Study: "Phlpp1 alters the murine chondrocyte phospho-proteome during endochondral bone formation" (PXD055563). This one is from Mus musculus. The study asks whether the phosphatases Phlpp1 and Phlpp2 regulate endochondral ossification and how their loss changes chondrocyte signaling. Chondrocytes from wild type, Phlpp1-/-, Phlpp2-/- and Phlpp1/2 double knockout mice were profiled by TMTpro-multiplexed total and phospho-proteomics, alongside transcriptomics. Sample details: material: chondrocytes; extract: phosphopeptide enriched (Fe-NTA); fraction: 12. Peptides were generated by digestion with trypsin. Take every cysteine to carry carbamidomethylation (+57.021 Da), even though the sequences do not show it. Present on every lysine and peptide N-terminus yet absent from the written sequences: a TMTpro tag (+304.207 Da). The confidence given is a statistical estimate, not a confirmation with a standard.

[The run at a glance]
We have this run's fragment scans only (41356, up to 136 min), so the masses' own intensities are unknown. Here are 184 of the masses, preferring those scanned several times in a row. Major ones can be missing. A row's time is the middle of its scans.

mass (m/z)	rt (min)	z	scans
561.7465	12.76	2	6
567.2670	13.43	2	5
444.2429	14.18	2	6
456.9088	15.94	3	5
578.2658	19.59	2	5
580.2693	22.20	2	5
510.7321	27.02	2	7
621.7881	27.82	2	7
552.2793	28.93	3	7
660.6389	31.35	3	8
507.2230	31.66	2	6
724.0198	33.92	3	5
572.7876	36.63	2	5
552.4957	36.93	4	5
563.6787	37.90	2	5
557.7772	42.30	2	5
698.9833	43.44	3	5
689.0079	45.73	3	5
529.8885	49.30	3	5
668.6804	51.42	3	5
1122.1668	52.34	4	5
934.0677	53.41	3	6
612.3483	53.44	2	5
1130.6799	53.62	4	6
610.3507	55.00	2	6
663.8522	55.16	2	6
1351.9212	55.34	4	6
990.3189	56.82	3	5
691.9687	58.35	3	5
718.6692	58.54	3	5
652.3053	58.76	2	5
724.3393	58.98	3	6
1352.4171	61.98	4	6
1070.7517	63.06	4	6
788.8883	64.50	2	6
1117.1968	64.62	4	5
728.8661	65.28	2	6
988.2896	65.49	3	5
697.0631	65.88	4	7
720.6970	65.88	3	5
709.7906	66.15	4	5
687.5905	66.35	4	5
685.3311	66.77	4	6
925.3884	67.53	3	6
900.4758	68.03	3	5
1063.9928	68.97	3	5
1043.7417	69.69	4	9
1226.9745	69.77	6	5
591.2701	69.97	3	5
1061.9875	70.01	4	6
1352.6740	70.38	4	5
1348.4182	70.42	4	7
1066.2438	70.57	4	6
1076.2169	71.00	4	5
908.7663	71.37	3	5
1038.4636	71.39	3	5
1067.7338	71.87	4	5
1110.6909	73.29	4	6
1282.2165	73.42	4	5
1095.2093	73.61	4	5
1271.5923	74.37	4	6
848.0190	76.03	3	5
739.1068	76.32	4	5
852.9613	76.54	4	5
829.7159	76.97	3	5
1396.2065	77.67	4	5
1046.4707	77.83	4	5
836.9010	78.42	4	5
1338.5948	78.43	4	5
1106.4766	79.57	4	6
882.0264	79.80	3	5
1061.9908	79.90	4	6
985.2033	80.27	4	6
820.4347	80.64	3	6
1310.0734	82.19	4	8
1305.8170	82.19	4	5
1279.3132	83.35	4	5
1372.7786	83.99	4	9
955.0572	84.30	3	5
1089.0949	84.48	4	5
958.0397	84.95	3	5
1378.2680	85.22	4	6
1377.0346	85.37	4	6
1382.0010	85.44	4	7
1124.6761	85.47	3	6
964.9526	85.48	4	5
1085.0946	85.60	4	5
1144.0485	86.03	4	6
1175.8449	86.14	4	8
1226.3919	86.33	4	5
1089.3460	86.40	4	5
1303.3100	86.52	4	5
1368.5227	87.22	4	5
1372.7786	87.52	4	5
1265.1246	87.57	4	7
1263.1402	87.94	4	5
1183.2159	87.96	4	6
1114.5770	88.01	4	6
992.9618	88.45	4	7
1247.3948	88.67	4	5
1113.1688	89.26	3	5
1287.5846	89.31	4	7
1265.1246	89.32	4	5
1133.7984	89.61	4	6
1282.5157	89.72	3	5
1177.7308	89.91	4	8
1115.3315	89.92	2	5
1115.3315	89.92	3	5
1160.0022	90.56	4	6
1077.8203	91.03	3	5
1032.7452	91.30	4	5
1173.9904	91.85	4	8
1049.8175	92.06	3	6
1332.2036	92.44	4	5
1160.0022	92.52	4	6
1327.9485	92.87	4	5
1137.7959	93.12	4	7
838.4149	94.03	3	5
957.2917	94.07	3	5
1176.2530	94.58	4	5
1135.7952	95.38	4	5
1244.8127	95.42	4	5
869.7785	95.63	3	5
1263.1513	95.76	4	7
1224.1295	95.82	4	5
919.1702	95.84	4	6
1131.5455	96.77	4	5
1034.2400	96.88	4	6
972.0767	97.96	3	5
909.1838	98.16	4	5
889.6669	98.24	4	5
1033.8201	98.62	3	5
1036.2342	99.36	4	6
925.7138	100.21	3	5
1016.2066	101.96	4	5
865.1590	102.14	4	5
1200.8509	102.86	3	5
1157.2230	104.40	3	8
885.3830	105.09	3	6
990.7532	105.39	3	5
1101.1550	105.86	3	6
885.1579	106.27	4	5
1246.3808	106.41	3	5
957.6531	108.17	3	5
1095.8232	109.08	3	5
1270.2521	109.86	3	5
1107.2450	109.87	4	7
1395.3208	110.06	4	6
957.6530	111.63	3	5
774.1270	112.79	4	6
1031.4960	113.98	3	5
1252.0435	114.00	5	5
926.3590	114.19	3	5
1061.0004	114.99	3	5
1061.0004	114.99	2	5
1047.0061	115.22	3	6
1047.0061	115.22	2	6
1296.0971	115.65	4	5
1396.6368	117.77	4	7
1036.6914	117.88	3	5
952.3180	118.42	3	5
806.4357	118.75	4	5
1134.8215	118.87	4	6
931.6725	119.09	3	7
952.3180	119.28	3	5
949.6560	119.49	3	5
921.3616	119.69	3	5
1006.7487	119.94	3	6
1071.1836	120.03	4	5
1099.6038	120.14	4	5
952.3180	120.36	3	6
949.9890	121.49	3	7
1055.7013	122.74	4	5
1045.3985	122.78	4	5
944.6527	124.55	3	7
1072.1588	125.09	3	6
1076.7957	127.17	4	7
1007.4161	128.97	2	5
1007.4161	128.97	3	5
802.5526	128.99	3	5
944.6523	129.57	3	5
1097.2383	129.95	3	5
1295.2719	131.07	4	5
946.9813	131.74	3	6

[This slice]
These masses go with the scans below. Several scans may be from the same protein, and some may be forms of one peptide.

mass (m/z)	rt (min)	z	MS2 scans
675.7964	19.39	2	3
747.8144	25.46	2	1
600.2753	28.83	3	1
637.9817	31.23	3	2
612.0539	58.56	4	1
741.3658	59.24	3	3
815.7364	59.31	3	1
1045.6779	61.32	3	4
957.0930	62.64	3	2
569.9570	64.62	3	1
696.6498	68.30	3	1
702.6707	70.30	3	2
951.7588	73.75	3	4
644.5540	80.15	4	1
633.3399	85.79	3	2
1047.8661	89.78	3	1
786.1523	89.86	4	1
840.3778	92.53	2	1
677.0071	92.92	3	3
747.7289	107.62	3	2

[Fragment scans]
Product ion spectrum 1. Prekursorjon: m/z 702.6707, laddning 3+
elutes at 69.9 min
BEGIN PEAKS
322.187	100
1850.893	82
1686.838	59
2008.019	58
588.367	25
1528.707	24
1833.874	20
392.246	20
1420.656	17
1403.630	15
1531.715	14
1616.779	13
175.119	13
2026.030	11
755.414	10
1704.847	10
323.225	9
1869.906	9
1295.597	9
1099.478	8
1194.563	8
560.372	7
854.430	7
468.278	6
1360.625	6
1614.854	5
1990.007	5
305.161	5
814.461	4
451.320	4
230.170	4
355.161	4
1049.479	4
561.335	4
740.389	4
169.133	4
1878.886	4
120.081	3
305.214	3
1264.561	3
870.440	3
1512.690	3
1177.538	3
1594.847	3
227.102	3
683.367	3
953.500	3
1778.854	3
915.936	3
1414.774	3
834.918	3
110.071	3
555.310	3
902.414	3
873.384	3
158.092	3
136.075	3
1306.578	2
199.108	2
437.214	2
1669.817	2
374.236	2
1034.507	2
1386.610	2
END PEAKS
Peptide call: SPVPEQFQS(ph)REDFR - 90%
Ions assigned: 120.081: imm(F), 158.092: y1-NH3, 175.119: y1, 199.108: internal-PE-CO, 227.102: internal-PE, 305.161: y2-NH3, 305.214: cleaved tag, 322.187: y2, 355.161: internal-PEQ, 392.246: b1, 437.214: y3, 560.372: a3, 588.367: b3, 814.461: b5, 1194.563: y9-H3PO4, 1420.656: y11-H3PO4, 1616.779: y13-H3PO4, 1686.838: b12-H3PO4

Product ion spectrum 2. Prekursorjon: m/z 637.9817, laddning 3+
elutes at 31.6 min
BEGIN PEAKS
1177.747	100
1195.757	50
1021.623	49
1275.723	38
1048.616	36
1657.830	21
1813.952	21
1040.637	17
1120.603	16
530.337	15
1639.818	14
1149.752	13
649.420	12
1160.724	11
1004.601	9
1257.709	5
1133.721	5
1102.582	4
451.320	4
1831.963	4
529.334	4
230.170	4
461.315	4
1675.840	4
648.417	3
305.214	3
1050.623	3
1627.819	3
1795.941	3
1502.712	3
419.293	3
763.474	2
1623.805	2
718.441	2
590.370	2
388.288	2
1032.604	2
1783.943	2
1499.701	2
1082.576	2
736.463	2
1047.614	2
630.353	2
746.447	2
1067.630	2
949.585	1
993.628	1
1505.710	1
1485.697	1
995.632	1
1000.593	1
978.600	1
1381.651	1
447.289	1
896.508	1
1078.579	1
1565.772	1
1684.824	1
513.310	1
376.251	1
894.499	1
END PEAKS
Peptide call: AAS(ph)SESSGDREK - 45%; else AASS(ph)ESSGDREK - 40%
Ions assigned for the leading candidate: 305.214: cleaved tag, 376.251: b1, 419.293: a2, 447.289: b2, 451.320: y1, 736.463: y3, 1082.576: y7

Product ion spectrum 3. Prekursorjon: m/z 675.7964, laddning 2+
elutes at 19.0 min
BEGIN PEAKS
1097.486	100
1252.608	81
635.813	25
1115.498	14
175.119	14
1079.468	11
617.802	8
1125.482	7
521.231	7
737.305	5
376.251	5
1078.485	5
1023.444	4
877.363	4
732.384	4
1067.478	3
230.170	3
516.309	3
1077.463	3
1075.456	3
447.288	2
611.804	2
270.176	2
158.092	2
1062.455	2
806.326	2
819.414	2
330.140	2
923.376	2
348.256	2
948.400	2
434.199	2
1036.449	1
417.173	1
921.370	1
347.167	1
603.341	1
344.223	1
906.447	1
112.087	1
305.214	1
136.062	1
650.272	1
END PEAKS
Peptide call: AAS(ph)SESSGDR - 98%
Ions assigned: 112.087: imm(R-NH3), 158.092: y1-NH3, 175.119: y1, 305.214: cleaved tag, 330.140: y3-NH3, 347.167: y3, 348.256: a1, 376.251: b1, 417.173: y4-NH3, 434.199: y4, 447.288: b2, 516.309: b3-H3PO4, 521.231: y5, 603.341: b4-H3PO4, 650.272: y6, 732.384: b5-H3PO4, 737.305: y7, 806.326: y8-H3PO4, 819.414: b6-H3PO4, 877.363: y9-H3PO4, 906.447: b7-H3PO4

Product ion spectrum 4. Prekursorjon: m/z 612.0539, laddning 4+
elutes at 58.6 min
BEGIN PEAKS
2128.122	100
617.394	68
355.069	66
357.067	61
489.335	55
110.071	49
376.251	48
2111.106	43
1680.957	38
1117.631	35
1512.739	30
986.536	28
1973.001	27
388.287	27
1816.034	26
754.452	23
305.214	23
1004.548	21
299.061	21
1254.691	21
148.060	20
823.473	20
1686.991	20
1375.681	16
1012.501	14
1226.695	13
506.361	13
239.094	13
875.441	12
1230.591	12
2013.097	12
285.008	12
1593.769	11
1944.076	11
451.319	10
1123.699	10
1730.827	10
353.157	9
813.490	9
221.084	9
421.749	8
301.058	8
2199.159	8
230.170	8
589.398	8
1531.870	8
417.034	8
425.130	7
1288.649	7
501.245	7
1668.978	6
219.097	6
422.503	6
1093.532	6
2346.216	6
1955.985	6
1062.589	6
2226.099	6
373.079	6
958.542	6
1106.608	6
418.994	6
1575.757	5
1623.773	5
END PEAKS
Peptide call: ALQHSYLHKEES(ph)DAE - 99%
Ions assigned: 110.071: imm(H), 148.060: y1, 219.097: y2, 305.214: cleaved tag, 353.157: internal-QHS, 376.251: b1, 489.335: b2, 501.245: internal-HSYL, 589.398: a3, 617.394: b3, 754.452: b4, 823.473: b5-H2O, 986.536: b6-H2O, 1004.548: b6, 1093.532: y7-H3PO4, 1117.631: b7, 1226.695: a8, 1230.591: y8-H3PO4, 1254.691: b8, 1593.769: y11-H3PO4, 1668.978: b9-H2O, 1686.991: b9, 1730.827: y12-H3PO4, 1816.034: b10

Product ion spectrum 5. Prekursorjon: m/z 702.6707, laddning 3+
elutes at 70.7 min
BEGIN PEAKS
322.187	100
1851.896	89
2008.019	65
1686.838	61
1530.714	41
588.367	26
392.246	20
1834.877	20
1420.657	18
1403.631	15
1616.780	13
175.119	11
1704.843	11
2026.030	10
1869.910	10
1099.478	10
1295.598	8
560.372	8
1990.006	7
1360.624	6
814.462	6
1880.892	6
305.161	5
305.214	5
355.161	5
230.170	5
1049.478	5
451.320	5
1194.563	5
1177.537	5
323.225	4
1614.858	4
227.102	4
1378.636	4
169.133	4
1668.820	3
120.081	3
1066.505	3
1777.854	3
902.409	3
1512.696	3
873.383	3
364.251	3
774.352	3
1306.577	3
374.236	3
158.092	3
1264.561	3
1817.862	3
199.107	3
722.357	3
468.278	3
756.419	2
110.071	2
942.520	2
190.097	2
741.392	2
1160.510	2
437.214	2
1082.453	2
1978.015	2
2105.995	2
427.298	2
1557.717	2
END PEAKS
Same precursor as scan 1. The peaks in common include scan 1's b1, b3, b5, y1, y2 and y3.
Peptide call: SPVPEQFQS(ph)REDFR - 99%
Ions assigned: 120.081: imm(F), 158.092: y1-NH3, 175.119: y1, 199.107: internal-PE-CO, 227.102: internal-PE, 305.161: y2-NH3, 305.214: cleaved tag, 322.187: y2, 355.161: internal-PEQ, 364.251: a1, 392.246: b1, 437.214: y3, 560.372: a3, 588.367: b3, 722.357: y5, 814.462: b5, 942.520: b6, 1066.505: y8-H3PO4, 1194.563: y9-H3PO4, 1420.657: y11-H3PO4, 1616.780: y13-H3PO4, 1686.838: b12-H3PO4, 2105.995: prec

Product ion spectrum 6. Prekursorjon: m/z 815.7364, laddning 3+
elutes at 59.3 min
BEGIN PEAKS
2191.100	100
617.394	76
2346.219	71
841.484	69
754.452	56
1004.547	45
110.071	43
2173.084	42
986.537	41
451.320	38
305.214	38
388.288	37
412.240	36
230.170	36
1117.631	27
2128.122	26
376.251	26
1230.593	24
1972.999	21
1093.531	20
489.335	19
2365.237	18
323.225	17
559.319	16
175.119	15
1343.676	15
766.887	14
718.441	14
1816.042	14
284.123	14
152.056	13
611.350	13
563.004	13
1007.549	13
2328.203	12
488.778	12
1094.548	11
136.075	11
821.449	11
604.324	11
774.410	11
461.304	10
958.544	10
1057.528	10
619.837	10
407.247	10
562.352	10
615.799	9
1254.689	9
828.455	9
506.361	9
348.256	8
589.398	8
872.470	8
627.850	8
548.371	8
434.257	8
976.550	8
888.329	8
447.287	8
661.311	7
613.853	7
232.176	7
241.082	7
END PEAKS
The same neutral mass as scan 4, in a different charge state. The peaks in common include scan 4's b1, b2, b3, b4, b6, b7, b8 and b10.
Peptide call: ALQHSYLHKEES(ph)DAE - 99%
Ions assigned: 110.071: imm(H), 136.075: imm(Y), 305.214: cleaved tag, 348.256: a1, 376.251: b1, 412.240: b5-H2O²⁺, 489.335: b2, 559.319: b7²⁺, 562.352: internal-KE, 589.398: a3, 615.799: y8-H3PO4²⁺, 617.394: b3, 627.850: b8²⁺, 754.452: b4, 828.455: internal-HKEE, 841.484: b5, 976.550: a6, 986.537: b6-H2O, 1004.547: b6, 1007.549: b12-H3PO4²⁺, 1093.531: y7-H3PO4, 1117.631: b7, 1230.593: y8-H3PO4, 1254.689: b8, 1343.676: y9-H3PO4, 1816.042: b10

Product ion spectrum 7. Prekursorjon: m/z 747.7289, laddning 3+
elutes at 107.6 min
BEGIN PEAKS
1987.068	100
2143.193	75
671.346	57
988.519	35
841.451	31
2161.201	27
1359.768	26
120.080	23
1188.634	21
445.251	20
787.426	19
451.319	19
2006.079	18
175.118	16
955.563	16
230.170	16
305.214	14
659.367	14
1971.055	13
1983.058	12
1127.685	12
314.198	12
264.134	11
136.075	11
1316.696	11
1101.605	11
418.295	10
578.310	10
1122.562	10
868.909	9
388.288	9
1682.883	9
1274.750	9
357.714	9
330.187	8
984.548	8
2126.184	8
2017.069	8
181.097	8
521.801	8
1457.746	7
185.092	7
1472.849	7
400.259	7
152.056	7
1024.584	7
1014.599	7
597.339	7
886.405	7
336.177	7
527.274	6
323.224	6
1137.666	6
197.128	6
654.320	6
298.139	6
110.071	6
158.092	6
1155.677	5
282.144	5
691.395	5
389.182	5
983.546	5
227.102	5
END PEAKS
Peptide call: RPS(ph)SLQSLFGLPEAAGAR - 95%; else RPSS(ph)LQSLFGLPEAAGAR - 5%
Ions assigned for the leading candidate: 120.080: imm(F), 158.092: y1-NH3, 175.118: y1, 298.139: internal-PEA, 305.214: cleaved tag, 314.198: b3-H3PO4²⁺, 336.177: y7²⁺, 357.714: b4-H3PO4²⁺, 445.251: y5, 521.801: b7-H3PO4²⁺, 527.274: b6²⁺, 654.320: y7-NH3, 671.346: y7, 841.451: y9, 955.563: b6-H3PO4, 988.519: y10, 1101.605: y11, 1122.562: b7-H2O, 1155.677: b8-H3PO4, 1188.634: y12, 1316.696: y13, 1359.768: b10-H3PO4, 1457.746: b10, 1472.849: b11-H3PO4, 1682.883: y17-H3PO4

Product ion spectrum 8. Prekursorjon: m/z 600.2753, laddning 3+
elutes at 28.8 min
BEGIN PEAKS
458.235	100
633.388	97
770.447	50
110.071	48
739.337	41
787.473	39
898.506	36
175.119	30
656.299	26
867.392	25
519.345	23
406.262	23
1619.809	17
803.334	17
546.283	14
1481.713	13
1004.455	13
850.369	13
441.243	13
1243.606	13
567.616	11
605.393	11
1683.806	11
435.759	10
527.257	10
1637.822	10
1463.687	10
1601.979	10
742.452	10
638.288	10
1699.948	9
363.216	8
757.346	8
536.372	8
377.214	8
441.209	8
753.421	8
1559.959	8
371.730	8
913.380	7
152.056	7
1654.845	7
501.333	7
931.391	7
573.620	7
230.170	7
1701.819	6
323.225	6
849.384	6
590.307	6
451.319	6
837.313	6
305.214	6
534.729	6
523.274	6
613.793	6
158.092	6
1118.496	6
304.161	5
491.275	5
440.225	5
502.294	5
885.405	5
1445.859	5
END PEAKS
Peptide call: TINHQM(ox)ES(ph)PGER - 99%
Ions assigned: 110.071: imm(H), 158.092: y1-NH3, 175.119: y1, 304.161: y2, 305.214: cleaved tag, 377.214: b4-NH3²⁺, 406.262: b1, 440.225: y4-H2O, 441.209: y4-NH3, 441.243: b5-NH3²⁺, 458.235: y4, 501.333: b2-H2O, 519.345: b2, 523.274: b6²⁺, 527.257: y5-H3PO4, 534.729: y9-H3PO4²⁺, 567.616: prec-H3PO4³⁺, 605.393: a3, 633.388: b3, 656.299: y6-H3PO4, 742.452: a4, 753.421: b4-NH3, 770.447: b4, 803.334: y7-H3PO4, 837.313: y7-CH4SO, 898.506: b5, 931.391: y8-H3PO4, 1243.606: b8-H3PO4

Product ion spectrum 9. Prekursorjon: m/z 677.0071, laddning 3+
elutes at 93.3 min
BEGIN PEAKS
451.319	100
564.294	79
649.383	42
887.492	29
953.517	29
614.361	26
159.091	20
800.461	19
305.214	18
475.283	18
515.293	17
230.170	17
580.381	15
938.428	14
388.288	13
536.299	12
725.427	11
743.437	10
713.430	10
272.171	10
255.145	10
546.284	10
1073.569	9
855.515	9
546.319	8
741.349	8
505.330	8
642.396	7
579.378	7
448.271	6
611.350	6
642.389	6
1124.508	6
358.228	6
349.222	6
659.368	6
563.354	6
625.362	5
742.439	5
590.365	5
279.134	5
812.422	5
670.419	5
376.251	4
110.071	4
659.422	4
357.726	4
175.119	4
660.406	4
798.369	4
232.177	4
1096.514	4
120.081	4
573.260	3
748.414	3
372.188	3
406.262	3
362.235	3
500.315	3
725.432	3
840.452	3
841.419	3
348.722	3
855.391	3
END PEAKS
Peptide call: TS(ph)PAGGTWSSVVSGVPR - 98%
Ions assigned: 159.091: imm(W), 175.119: y1, 255.145: y2-NH3, 272.171: y2, 305.214: cleaved tag, 406.262: b1, 475.283: b2-H3PO4, 515.293: y5, 573.260: b2, 614.361: y6, 713.430: y7, 741.349: b4, 798.369: b5, 800.461: y8, 855.391: b6, 887.492: y9, 938.428: b7-H2O, 1073.569: y10, 1124.508: b8-H2O

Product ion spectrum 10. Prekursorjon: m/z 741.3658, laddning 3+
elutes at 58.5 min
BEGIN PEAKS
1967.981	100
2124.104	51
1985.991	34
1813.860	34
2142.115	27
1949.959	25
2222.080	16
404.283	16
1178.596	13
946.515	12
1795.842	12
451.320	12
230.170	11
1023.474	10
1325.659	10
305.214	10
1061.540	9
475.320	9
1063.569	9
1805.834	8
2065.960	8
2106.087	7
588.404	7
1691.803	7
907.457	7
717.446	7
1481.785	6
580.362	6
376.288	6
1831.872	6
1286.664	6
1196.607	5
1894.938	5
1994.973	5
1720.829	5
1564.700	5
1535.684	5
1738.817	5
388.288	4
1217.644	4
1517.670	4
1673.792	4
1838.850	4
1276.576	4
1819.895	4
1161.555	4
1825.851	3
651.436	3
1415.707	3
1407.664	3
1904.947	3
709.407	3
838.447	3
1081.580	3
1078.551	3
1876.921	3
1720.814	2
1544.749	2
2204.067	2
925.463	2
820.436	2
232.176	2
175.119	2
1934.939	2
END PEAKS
Peptide call: VALENDDRS(ph)EEEK - 99%
Ions assigned: 305.214: cleaved tag, 376.288: a1, 404.283: b1, 451.320: y1, 475.320: b2, 580.362: y2, 588.404: b3, 709.407: y3, 717.446: b4, 820.436: y4-H2O, 838.447: y4, 946.515: b6, 1061.540: b7, 1063.569: y6-H3PO4, 1161.555: y6, 1178.596: y7-H3PO4, 1217.644: b8, 1276.576: y7, 1286.664: b9-H3PO4, 1407.664: y9-H3PO4, 1415.707: b10-H3PO4, 1544.749: b11-H3PO4, 1673.792: b12-H3PO4, 1720.829: y12-H3PO4, 2222.080: prec

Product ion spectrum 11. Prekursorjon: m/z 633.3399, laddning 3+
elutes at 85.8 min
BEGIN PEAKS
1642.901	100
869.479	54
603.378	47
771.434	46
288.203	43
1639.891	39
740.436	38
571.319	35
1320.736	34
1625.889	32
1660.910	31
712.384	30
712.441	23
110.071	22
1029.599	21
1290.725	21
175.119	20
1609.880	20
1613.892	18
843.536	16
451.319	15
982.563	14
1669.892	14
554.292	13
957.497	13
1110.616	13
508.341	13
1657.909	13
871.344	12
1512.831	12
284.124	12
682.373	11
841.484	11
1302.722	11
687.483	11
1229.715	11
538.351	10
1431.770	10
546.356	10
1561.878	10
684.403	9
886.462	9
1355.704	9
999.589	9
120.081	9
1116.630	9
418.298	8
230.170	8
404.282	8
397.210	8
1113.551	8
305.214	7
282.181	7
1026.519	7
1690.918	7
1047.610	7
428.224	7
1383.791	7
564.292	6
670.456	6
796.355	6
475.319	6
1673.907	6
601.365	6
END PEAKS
Peptide call: LLRSS(ph)ADSLPGELR - 80%; else LLRS(ph)SADSLPGELR - 15%
Ions assigned for the leading candidate: 175.119: y1, 284.124: internal-PGE, 288.203: y2, 305.214: cleaved tag, 397.210: internal-LPGE, 418.298: b1, 554.292: y5-NH3, 564.292: b7²⁺, 571.319: y5, 670.456: b3-NH3, 684.403: y6, 687.483: b3, 771.434: y7, 843.536: b5-H3PO4, 886.462: y8, 957.497: y9, 1026.519: y10-H3PO4, 1029.599: b7-H3PO4, 1113.551: y11-H3PO4, 1116.630: b8-H3PO4, 1229.715: b9-H3PO4, 1383.791: b11-H3PO4, 1512.831: b12-H3PO4

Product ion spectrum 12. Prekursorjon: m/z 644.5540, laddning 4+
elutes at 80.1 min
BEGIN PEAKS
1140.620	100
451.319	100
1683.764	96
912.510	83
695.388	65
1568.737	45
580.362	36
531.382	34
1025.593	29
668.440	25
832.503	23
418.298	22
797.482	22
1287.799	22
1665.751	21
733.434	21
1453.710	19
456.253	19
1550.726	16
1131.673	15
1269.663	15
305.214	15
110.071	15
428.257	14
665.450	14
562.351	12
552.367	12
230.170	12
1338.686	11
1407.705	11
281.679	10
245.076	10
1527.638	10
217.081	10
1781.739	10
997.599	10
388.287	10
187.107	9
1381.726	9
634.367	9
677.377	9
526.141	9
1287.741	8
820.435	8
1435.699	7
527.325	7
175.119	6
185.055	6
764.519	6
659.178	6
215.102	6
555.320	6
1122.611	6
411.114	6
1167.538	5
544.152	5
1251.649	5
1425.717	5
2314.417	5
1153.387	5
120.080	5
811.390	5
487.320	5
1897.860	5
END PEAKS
Peptide call: LLHEDLDES(ph)DDDVDEK - 99%
Ions assigned: 110.071: imm(H), 187.107: internal-DV-CO, 215.102: internal-DV, 217.081: internal-ED-CO, 245.076: internal-ED, 281.679: y2-H2O²⁺, 305.214: cleaved tag, 418.298: b1, 451.319: y1, 531.382: b2, 562.351: y2-H2O, 580.362: y2, 668.440: b3, 677.377: y3-H2O, 695.388: y3, 797.482: b4, 912.510: b5, 997.599: a6, 1025.593: b6, 1122.611: b7-H2O, 1140.620: b7, 1251.649: b8-H2O, 1269.663: b8, 1338.686: b9-H3PO4, 1453.710: b10-H3PO4, 1568.737: b11-H3PO4, 1683.764: b12-H3PO4, 1781.739: b12, 1897.860: b14-H3PO4

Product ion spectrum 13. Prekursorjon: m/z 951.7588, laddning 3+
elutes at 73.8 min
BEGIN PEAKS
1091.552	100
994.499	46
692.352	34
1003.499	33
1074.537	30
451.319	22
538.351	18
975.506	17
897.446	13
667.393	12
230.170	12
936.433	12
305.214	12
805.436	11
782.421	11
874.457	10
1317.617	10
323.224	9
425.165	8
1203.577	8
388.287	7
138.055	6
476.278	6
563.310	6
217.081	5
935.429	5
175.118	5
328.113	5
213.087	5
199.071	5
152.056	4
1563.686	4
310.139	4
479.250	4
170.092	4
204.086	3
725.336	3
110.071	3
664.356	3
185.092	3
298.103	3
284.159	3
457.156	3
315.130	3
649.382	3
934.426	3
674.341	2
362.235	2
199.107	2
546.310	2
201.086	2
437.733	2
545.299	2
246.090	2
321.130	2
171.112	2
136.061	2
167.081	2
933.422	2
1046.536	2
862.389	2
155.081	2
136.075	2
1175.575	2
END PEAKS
Peptide call: GNSELS(ph)EAENMDTPPDDESK - 99%
Ions assigned: 171.112: internal-TP-CO, 185.092: internal-PD-CO, 199.071: internal-SE-H2O, 199.107: internal-TP, 201.086: internal-EA, 213.087: internal-PD, 217.081: internal-SE, 246.090: internal-NM, 305.214: cleaved tag, 310.139: internal-PPD, 315.130: internal-AEN, 328.113: internal-PDD, 362.235: b1, 425.165: internal-PPDD, 451.319: y1, 457.156: internal-PDDE, 476.278: b2, 538.351: y2, 545.299: b3-H2O, 563.310: b3, 649.382: y3-H2O, 664.356: a4, 667.393: y3, 674.341: b4-H2O, 692.352: b4, 782.421: y4, 805.436: b5, 874.457: b6-H3PO4, 897.446: y5, 994.499: y6, 1003.499: b7-H3PO4, 1074.537: b8-H3PO4, 1091.552: y7, 1175.575: y8-NH3, 1203.577: b9-H3PO4, 1317.617: b10-H3PO4, 1563.686: b12-H3PO4

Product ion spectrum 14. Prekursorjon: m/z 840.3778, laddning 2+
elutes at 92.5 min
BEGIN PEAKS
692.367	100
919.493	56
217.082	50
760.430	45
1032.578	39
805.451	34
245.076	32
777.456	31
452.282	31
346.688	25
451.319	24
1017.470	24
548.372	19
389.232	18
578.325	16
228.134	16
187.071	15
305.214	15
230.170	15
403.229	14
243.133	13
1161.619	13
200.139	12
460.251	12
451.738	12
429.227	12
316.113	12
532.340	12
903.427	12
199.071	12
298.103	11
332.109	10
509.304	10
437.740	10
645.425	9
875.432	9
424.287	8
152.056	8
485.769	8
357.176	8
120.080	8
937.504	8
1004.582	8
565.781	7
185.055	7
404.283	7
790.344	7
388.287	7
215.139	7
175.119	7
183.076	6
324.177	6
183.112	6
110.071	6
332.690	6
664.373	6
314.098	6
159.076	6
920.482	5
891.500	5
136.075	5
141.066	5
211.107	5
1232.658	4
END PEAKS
Peptide call: FGS(ph)NINLEADES - 99%
Ions assigned: 120.080: imm(F), 159.076: internal-AD-CO, 187.071: internal-AD, 200.139: internal-NI-CO, 215.139: internal-LE-CO, 217.082: y2-H2O, 228.134: internal-NI, 243.133: internal-LE, 245.076: internal-DE, 298.103: internal-EAD-H2O, 305.214: cleaved tag, 316.113: internal-EAD, 332.109: y3-H2O, 357.176: internal-NLE, 424.287: a1, 452.282: b1, 509.304: b2, 578.325: b3-H3PO4, 692.367: b4-H3PO4, 790.344: b4, 805.451: b5-H3PO4, 875.432: a5, 903.427: b5, 919.493: b6-H3PO4, 1017.470: b6, 1032.578: b7-H3PO4, 1161.619: b8-H3PO4, 1232.658: b9-H3PO4

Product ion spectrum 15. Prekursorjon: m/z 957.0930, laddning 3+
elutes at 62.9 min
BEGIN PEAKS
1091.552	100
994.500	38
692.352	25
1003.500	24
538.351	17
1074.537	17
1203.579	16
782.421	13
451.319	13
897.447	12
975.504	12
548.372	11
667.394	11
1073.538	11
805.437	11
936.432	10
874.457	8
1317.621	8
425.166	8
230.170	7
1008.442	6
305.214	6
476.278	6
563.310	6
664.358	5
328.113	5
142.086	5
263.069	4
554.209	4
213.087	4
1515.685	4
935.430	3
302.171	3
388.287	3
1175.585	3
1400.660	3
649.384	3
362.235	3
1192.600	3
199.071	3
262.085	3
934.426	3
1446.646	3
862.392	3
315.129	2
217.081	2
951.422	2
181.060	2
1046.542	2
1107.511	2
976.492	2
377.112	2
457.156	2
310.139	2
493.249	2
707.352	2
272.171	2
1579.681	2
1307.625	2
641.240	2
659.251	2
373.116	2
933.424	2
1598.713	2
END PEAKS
Compared with scan 13, the neutral mass is about 16.00 Da heavier. Shared peaks include scan 13's b5, y1, y2, y3, y4, y5, y6 and y7.
Peptide call: GNSELS(ph)EAENM(ox)DTPPDDESK - 99%
Ions assigned: 199.071: internal-SE-H2O, 213.087: internal-PD, 217.081: internal-SE, 262.085: internal-NM(ox), 263.069: internal-M(ox)D, 305.214: cleaved tag, 310.139: internal-PPD, 315.129: internal-AEN, 328.113: internal-PDD, 362.235: b1, 377.112: internal-NM(ox)D, 425.166: internal-PPDD, 451.319: y1, 457.156: internal-PDDE, 476.278: b2, 538.351: y2, 554.209: internal-PPDDE, 563.310: b3, 641.240: internal-PPDDES, 649.384: y3-H2O, 664.358: a4, 667.394: y3, 692.352: b4, 782.421: y4, 805.437: b5, 874.457: b6-H3PO4, 897.447: y5, 951.422: prec-NH3³⁺, 976.492: y6-H2O, 994.500: y6, 1003.500: b7-H3PO4, 1073.538: y7-H2O, 1074.537: b8-H3PO4, 1091.552: y7, 1192.600: y8, 1203.579: b9-H3PO4, 1307.625: y9, 1317.621: b10-H3PO4, 1579.681: b12-H3PO4

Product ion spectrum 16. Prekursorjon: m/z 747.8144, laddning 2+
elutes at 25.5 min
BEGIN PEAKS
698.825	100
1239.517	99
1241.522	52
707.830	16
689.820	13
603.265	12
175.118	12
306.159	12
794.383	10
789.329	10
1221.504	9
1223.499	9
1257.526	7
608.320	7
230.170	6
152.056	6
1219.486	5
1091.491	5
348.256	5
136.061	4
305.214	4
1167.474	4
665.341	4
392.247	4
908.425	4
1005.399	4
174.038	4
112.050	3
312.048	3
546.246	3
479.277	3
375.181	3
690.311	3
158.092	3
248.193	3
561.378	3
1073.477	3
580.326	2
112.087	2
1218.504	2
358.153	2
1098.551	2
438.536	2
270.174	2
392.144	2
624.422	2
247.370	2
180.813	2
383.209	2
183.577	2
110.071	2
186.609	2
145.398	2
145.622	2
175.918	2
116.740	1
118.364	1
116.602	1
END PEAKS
Peptide call: SSEGEGGNS(ph)MR - 99%
Ions assigned: 112.087: imm(R-NH3), 158.092: y1-NH3, 175.118: y1, 305.214: cleaved tag, 306.159: y2, 375.181: y3-H3PO4, 392.247: b1, 479.277: b2, 546.246: y5-H3PO4, 580.326: a3, 603.265: y6-H3PO4, 608.320: b3, 665.341: b4, 698.825: prec-H3PO4²⁺, 789.329: y8-H3PO4, 794.383: b5, 908.425: b7, 1005.399: y10-H3PO4, 1091.491: b9-H3PO4

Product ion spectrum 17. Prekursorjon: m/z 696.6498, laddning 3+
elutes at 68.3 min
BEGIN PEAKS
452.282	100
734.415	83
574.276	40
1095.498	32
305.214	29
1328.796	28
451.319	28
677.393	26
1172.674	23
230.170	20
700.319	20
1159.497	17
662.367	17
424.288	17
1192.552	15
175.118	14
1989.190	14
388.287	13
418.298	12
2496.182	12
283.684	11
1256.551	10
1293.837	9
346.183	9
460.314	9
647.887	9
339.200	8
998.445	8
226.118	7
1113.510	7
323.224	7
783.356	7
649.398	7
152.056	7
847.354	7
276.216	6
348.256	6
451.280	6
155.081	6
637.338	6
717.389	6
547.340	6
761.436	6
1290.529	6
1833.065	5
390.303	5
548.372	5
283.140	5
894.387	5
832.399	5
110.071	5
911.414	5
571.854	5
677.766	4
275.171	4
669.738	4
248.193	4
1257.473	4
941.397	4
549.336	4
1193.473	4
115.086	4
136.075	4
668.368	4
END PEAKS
Peptide call: FPQGPPSQM(ox)GS(ph)PMGNR - 99%
Ions assigned: 155.081: internal-GP, 175.118: y1, 226.118: internal-PQ, 283.140: internal-PQG, 305.214: cleaved tag, 346.183: y3, 424.288: a1, 452.282: b1, 549.336: b2, 574.276: y5, 649.398: a3, 677.393: b3, 677.766: y12²⁺, 700.319: y7-H3PO4, 717.389: b4-NH3, 734.415: b4, 847.354: y8-H3PO4, 1159.497: y11-H3PO4, 1193.473: y11-CH4SO, 1256.551: y12-H3PO4, 1257.473: y11, 1290.529: y12-CH4SO

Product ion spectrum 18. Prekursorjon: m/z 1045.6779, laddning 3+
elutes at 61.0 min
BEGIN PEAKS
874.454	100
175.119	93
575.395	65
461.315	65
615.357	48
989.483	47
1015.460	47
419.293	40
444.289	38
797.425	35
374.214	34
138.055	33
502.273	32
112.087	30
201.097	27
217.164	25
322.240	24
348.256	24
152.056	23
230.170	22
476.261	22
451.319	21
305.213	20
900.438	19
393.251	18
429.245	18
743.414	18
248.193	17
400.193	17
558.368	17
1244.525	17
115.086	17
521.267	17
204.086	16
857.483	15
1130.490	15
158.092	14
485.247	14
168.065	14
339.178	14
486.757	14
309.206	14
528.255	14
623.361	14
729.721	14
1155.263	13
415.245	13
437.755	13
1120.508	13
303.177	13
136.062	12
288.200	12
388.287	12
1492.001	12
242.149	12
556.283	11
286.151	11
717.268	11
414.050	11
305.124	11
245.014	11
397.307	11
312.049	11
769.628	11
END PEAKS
Peptide call: unknown

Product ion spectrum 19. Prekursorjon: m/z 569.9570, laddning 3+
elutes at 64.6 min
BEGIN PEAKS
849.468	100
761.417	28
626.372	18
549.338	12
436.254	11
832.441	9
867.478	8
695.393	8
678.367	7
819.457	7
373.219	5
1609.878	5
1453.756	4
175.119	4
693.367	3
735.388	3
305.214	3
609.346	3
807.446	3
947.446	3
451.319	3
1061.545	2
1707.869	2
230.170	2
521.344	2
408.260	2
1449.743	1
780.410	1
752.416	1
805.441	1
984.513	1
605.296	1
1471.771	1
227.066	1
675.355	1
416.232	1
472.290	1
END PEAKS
Peptide call: MLPDPGS(ph)PRPTR - 99%
Ions assigned: 175.119: y1, 305.214: cleaved tag, 373.219: y3, 408.260: a1, 436.254: b1, 521.344: a2, 549.338: b2, 609.346: y5-NH3, 626.372: y5, 695.393: y6-H3PO4, 752.416: y7-H3PO4, 761.417: b4, 849.468: y8-H3PO4, 947.446: y8, 984.513: b7-H3PO4, 1061.545: y10-H3PO4

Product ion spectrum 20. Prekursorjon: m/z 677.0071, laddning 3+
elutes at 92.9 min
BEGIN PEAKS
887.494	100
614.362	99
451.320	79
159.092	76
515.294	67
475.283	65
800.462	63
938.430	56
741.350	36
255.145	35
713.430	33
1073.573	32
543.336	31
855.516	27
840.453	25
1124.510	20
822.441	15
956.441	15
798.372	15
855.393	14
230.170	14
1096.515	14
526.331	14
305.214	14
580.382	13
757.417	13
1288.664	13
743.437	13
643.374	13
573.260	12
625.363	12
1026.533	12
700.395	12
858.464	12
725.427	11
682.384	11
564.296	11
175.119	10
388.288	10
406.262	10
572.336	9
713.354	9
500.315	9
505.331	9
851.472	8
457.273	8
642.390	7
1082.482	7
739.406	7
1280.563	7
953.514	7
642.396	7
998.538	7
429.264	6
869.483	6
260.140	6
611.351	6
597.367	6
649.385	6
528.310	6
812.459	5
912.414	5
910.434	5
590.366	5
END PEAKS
Same precursor as scan 9 and at about the same time. Shared peaks include that scan's b6, y1, y5, y6, y7, y8, y9 and y10.
Peptide call: TS(ph)PAGGTWSSVVSGVPR - 99%
Ions assigned: 159.092: imm(W), 175.119: y1, 255.145: y2-NH3, 305.214: cleaved tag, 406.262: b1, 475.283: b2-H3PO4, 515.294: y5, 572.336: b3-H3PO4, 573.260: b2, 614.362: y6, 643.374: b4-H3PO4, 700.395: b5-H3PO4, 713.354: a4, 713.430: y7, 741.350: b4, 757.417: b6-H3PO4, 798.372: b5, 800.462: y8, 855.393: b6, 858.464: b7-H3PO4, 869.483: y9-H2O, 887.494: y9, 938.430: b7-H2O, 956.441: b7, 1073.573: y10, 1124.510: b8-H2O, 1288.664: y13

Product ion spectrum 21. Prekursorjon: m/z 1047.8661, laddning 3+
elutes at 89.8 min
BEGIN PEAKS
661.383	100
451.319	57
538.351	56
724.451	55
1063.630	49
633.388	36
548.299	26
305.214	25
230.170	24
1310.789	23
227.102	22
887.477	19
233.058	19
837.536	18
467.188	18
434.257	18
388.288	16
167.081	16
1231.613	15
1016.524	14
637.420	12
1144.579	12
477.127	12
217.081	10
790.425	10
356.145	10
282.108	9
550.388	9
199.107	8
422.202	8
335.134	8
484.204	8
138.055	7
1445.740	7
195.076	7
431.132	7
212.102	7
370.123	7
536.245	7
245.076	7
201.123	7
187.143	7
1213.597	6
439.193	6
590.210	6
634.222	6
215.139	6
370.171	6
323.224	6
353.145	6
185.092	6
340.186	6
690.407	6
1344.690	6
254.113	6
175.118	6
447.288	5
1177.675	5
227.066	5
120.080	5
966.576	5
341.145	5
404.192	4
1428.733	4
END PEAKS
Peptide call: EGGLPEEQSLTPS(ph)PSANPEISVSK - 80%; else EGGLPEEQSLTPSPS(ph)ANPEISVSK - 15%
Ions assigned for the leading candidate: 167.081: internal-PS-H2O, 185.092: internal-PS, 187.143: internal-LT-CO, 199.107: internal-TP, 201.123: internal-SL, 212.102: internal-NP, 215.139: internal-LT, 227.102: internal-PE, 305.214: cleaved tag, 340.186: internal-LPE, 341.145: internal-NPE, 356.145: internal-PEE, 370.171: internal-PSAN, 434.257: b1, 451.319: y1, 484.204: internal-PEEQ, 538.351: y2, 548.299: b3, 633.388: a4, 634.222: internal-PS(ph)PSAN, 637.420: y3, 661.383: b4, 724.451: y4, 837.536: y5, 887.477: b6, 966.576: y6, 1016.524: b7, 1063.630: y7, 1144.579: b8, 1177.675: y8, 1213.597: b9-H2O, 1231.613: b9, 1344.690: b10, 1445.740: b11

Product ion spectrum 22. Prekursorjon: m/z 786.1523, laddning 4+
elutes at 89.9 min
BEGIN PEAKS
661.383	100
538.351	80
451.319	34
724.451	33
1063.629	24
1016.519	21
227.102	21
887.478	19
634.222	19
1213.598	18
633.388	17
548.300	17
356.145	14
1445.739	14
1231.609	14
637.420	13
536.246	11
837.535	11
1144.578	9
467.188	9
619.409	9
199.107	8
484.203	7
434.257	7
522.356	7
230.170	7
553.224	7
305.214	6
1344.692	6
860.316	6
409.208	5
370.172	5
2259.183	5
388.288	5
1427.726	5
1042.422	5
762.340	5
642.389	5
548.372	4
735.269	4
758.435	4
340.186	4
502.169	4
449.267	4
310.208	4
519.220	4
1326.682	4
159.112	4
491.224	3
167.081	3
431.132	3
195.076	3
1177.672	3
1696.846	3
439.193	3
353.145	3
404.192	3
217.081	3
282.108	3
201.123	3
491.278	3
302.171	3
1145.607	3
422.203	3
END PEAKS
Peptide call: EGGLPEEQSLTPS(ph)PSANPEISVSK - 85%; else EGGLPEEQSLTPSPS(ph)ANPEISVSK - 15%
Ions assigned for the leading candidate: 199.107: internal-TP, 201.123: internal-SL, 227.102: internal-PE, 302.171: internal-SLT, 305.214: cleaved tag, 310.208: y3-H2O²⁺, 340.186: internal-LPE, 356.145: internal-PEE, 370.172: internal-PSAN, 434.257: b1, 451.319: y1, 484.203: internal-PEEQ, 491.278: b2, 538.351: y2, 548.300: b3, 619.409: y3-H2O, 633.388: a4, 634.222: internal-PS(ph)PSAN, 637.420: y3, 661.383: b4, 724.451: y4, 758.435: b5, 837.535: y5, 887.478: b6, 1016.519: b7, 1063.629: y7, 1144.578: b8, 1177.672: y8, 1213.598: b9-H2O, 1231.609: b9, 1326.682: b10-H2O, 1344.692: b10, 1427.726: b11-H2O, 1445.739: b11, 1696.846: y13

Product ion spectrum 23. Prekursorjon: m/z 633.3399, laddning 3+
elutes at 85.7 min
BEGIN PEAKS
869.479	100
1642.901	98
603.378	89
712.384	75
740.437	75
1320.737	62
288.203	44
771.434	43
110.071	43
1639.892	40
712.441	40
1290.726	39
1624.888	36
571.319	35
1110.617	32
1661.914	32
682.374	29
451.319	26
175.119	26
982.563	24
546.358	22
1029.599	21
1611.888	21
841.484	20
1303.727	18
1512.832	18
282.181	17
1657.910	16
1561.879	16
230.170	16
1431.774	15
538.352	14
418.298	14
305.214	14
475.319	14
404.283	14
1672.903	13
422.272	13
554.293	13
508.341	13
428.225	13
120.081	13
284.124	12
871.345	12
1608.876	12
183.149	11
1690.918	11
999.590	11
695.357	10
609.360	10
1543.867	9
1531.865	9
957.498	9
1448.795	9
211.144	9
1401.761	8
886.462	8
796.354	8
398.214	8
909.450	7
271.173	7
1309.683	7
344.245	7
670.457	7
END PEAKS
Peptide call: LLRSS(ph)ADSLPGELR - 70%; else LLRS(ph)SADSLPGELR - 30%
Ions assigned for the leading candidate: 175.119: y1, 271.173: y2-NH3, 288.203: y2, 305.214: cleaved tag, 344.245: b3²⁺, 418.298: b1, 422.272: b5-H3PO4²⁺, 554.293: y5-NH3, 571.319: y5, 670.457: b3-NH3, 771.434: y7, 886.462: y8, 957.498: y9, 1029.599: b7-H3PO4, 1309.683: b9-H2O, 1512.832: b12-H3PO4

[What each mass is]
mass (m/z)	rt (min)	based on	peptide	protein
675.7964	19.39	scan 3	AAS(ph)SESSGDR	Sf3b2
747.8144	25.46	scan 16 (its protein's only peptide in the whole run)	SSEGEGGNS(ph)MR	Mpp1 (rests on one peptide)
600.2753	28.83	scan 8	TINHQM(ox)ES(ph)PGER	Limch1
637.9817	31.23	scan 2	AAS(ph)SESSGDREK (site uncertain)	Sf3b2
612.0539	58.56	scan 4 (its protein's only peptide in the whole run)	ALQHSYLHKEES(ph)DAE	Cdk4 (rests on one peptide)
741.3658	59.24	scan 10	VALENDDRS(ph)EEEK	Atxn2
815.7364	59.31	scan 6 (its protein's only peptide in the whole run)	ALQHSYLHKEES(ph)DAE	Cdk4 (rests on one peptide)
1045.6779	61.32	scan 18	unassigned	-
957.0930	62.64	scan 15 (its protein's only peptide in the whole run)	GNSELS(ph)EAENM(ox)DTPPDDESK	Ilf3 (rests on one peptide)
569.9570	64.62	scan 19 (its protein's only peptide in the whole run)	MLPDPGS(ph)PRPTR	Fam83g (rests on one peptide)
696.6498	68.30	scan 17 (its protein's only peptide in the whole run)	FPQGPPSQM(ox)GS(ph)PMGNR	Pspc1 (rests on one peptide)
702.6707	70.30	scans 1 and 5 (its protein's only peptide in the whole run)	SPVPEQFQS(ph)REDFR	Sh3bp4 (rests on one peptide)
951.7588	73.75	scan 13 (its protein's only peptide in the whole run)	GNSELS(ph)EAENMDTPPDDESK	Ilf3 (rests on one peptide)
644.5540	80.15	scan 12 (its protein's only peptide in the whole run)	LLHEDLDES(ph)DDDVDEK	Asap2 (rests on one peptide)
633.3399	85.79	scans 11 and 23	LLRSS(ph)ADSLPGELR (site uncertain)	a variant or close relative of Ncoa5
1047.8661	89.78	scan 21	EGGLPEEQSLTPS(ph)PSANPEISVSK (site uncertain)	Limch1
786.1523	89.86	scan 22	EGGLPEEQSLTPS(ph)PSANPEISVSK (site uncertain)	Limch1
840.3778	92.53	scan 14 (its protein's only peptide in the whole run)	FGS(ph)NINLEADES	Pfdn4 (rests on one peptide)
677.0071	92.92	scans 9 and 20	TS(ph)PAGGTWSSVVSGVPR	Atxn2
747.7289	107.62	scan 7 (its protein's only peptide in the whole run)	RPS(ph)SLQSLFGLPEAAGAR (site uncertain)	Cux1 (rests on one peptide)

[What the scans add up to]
- Scans 2 and 3: 2 peptides of Splicing factor 3B subunit 2 (Sf3b2, Q3UJB0). These scans cover residues 324-335 of its 878 residues.
- Scans 8, 21 and 22: 2 peptides of LIM and calponin homology domains-containing protein 1 (Limch1, Q3UH68). These scans cover residues 889-912 and 966-977 of its 1057 residues.
- Scans 9, 10 and 20: 2 peptides of Ataxin-2 (Atxn2, O70305). These scans cover residues 427-439 and 635-651 of its 1285 residues.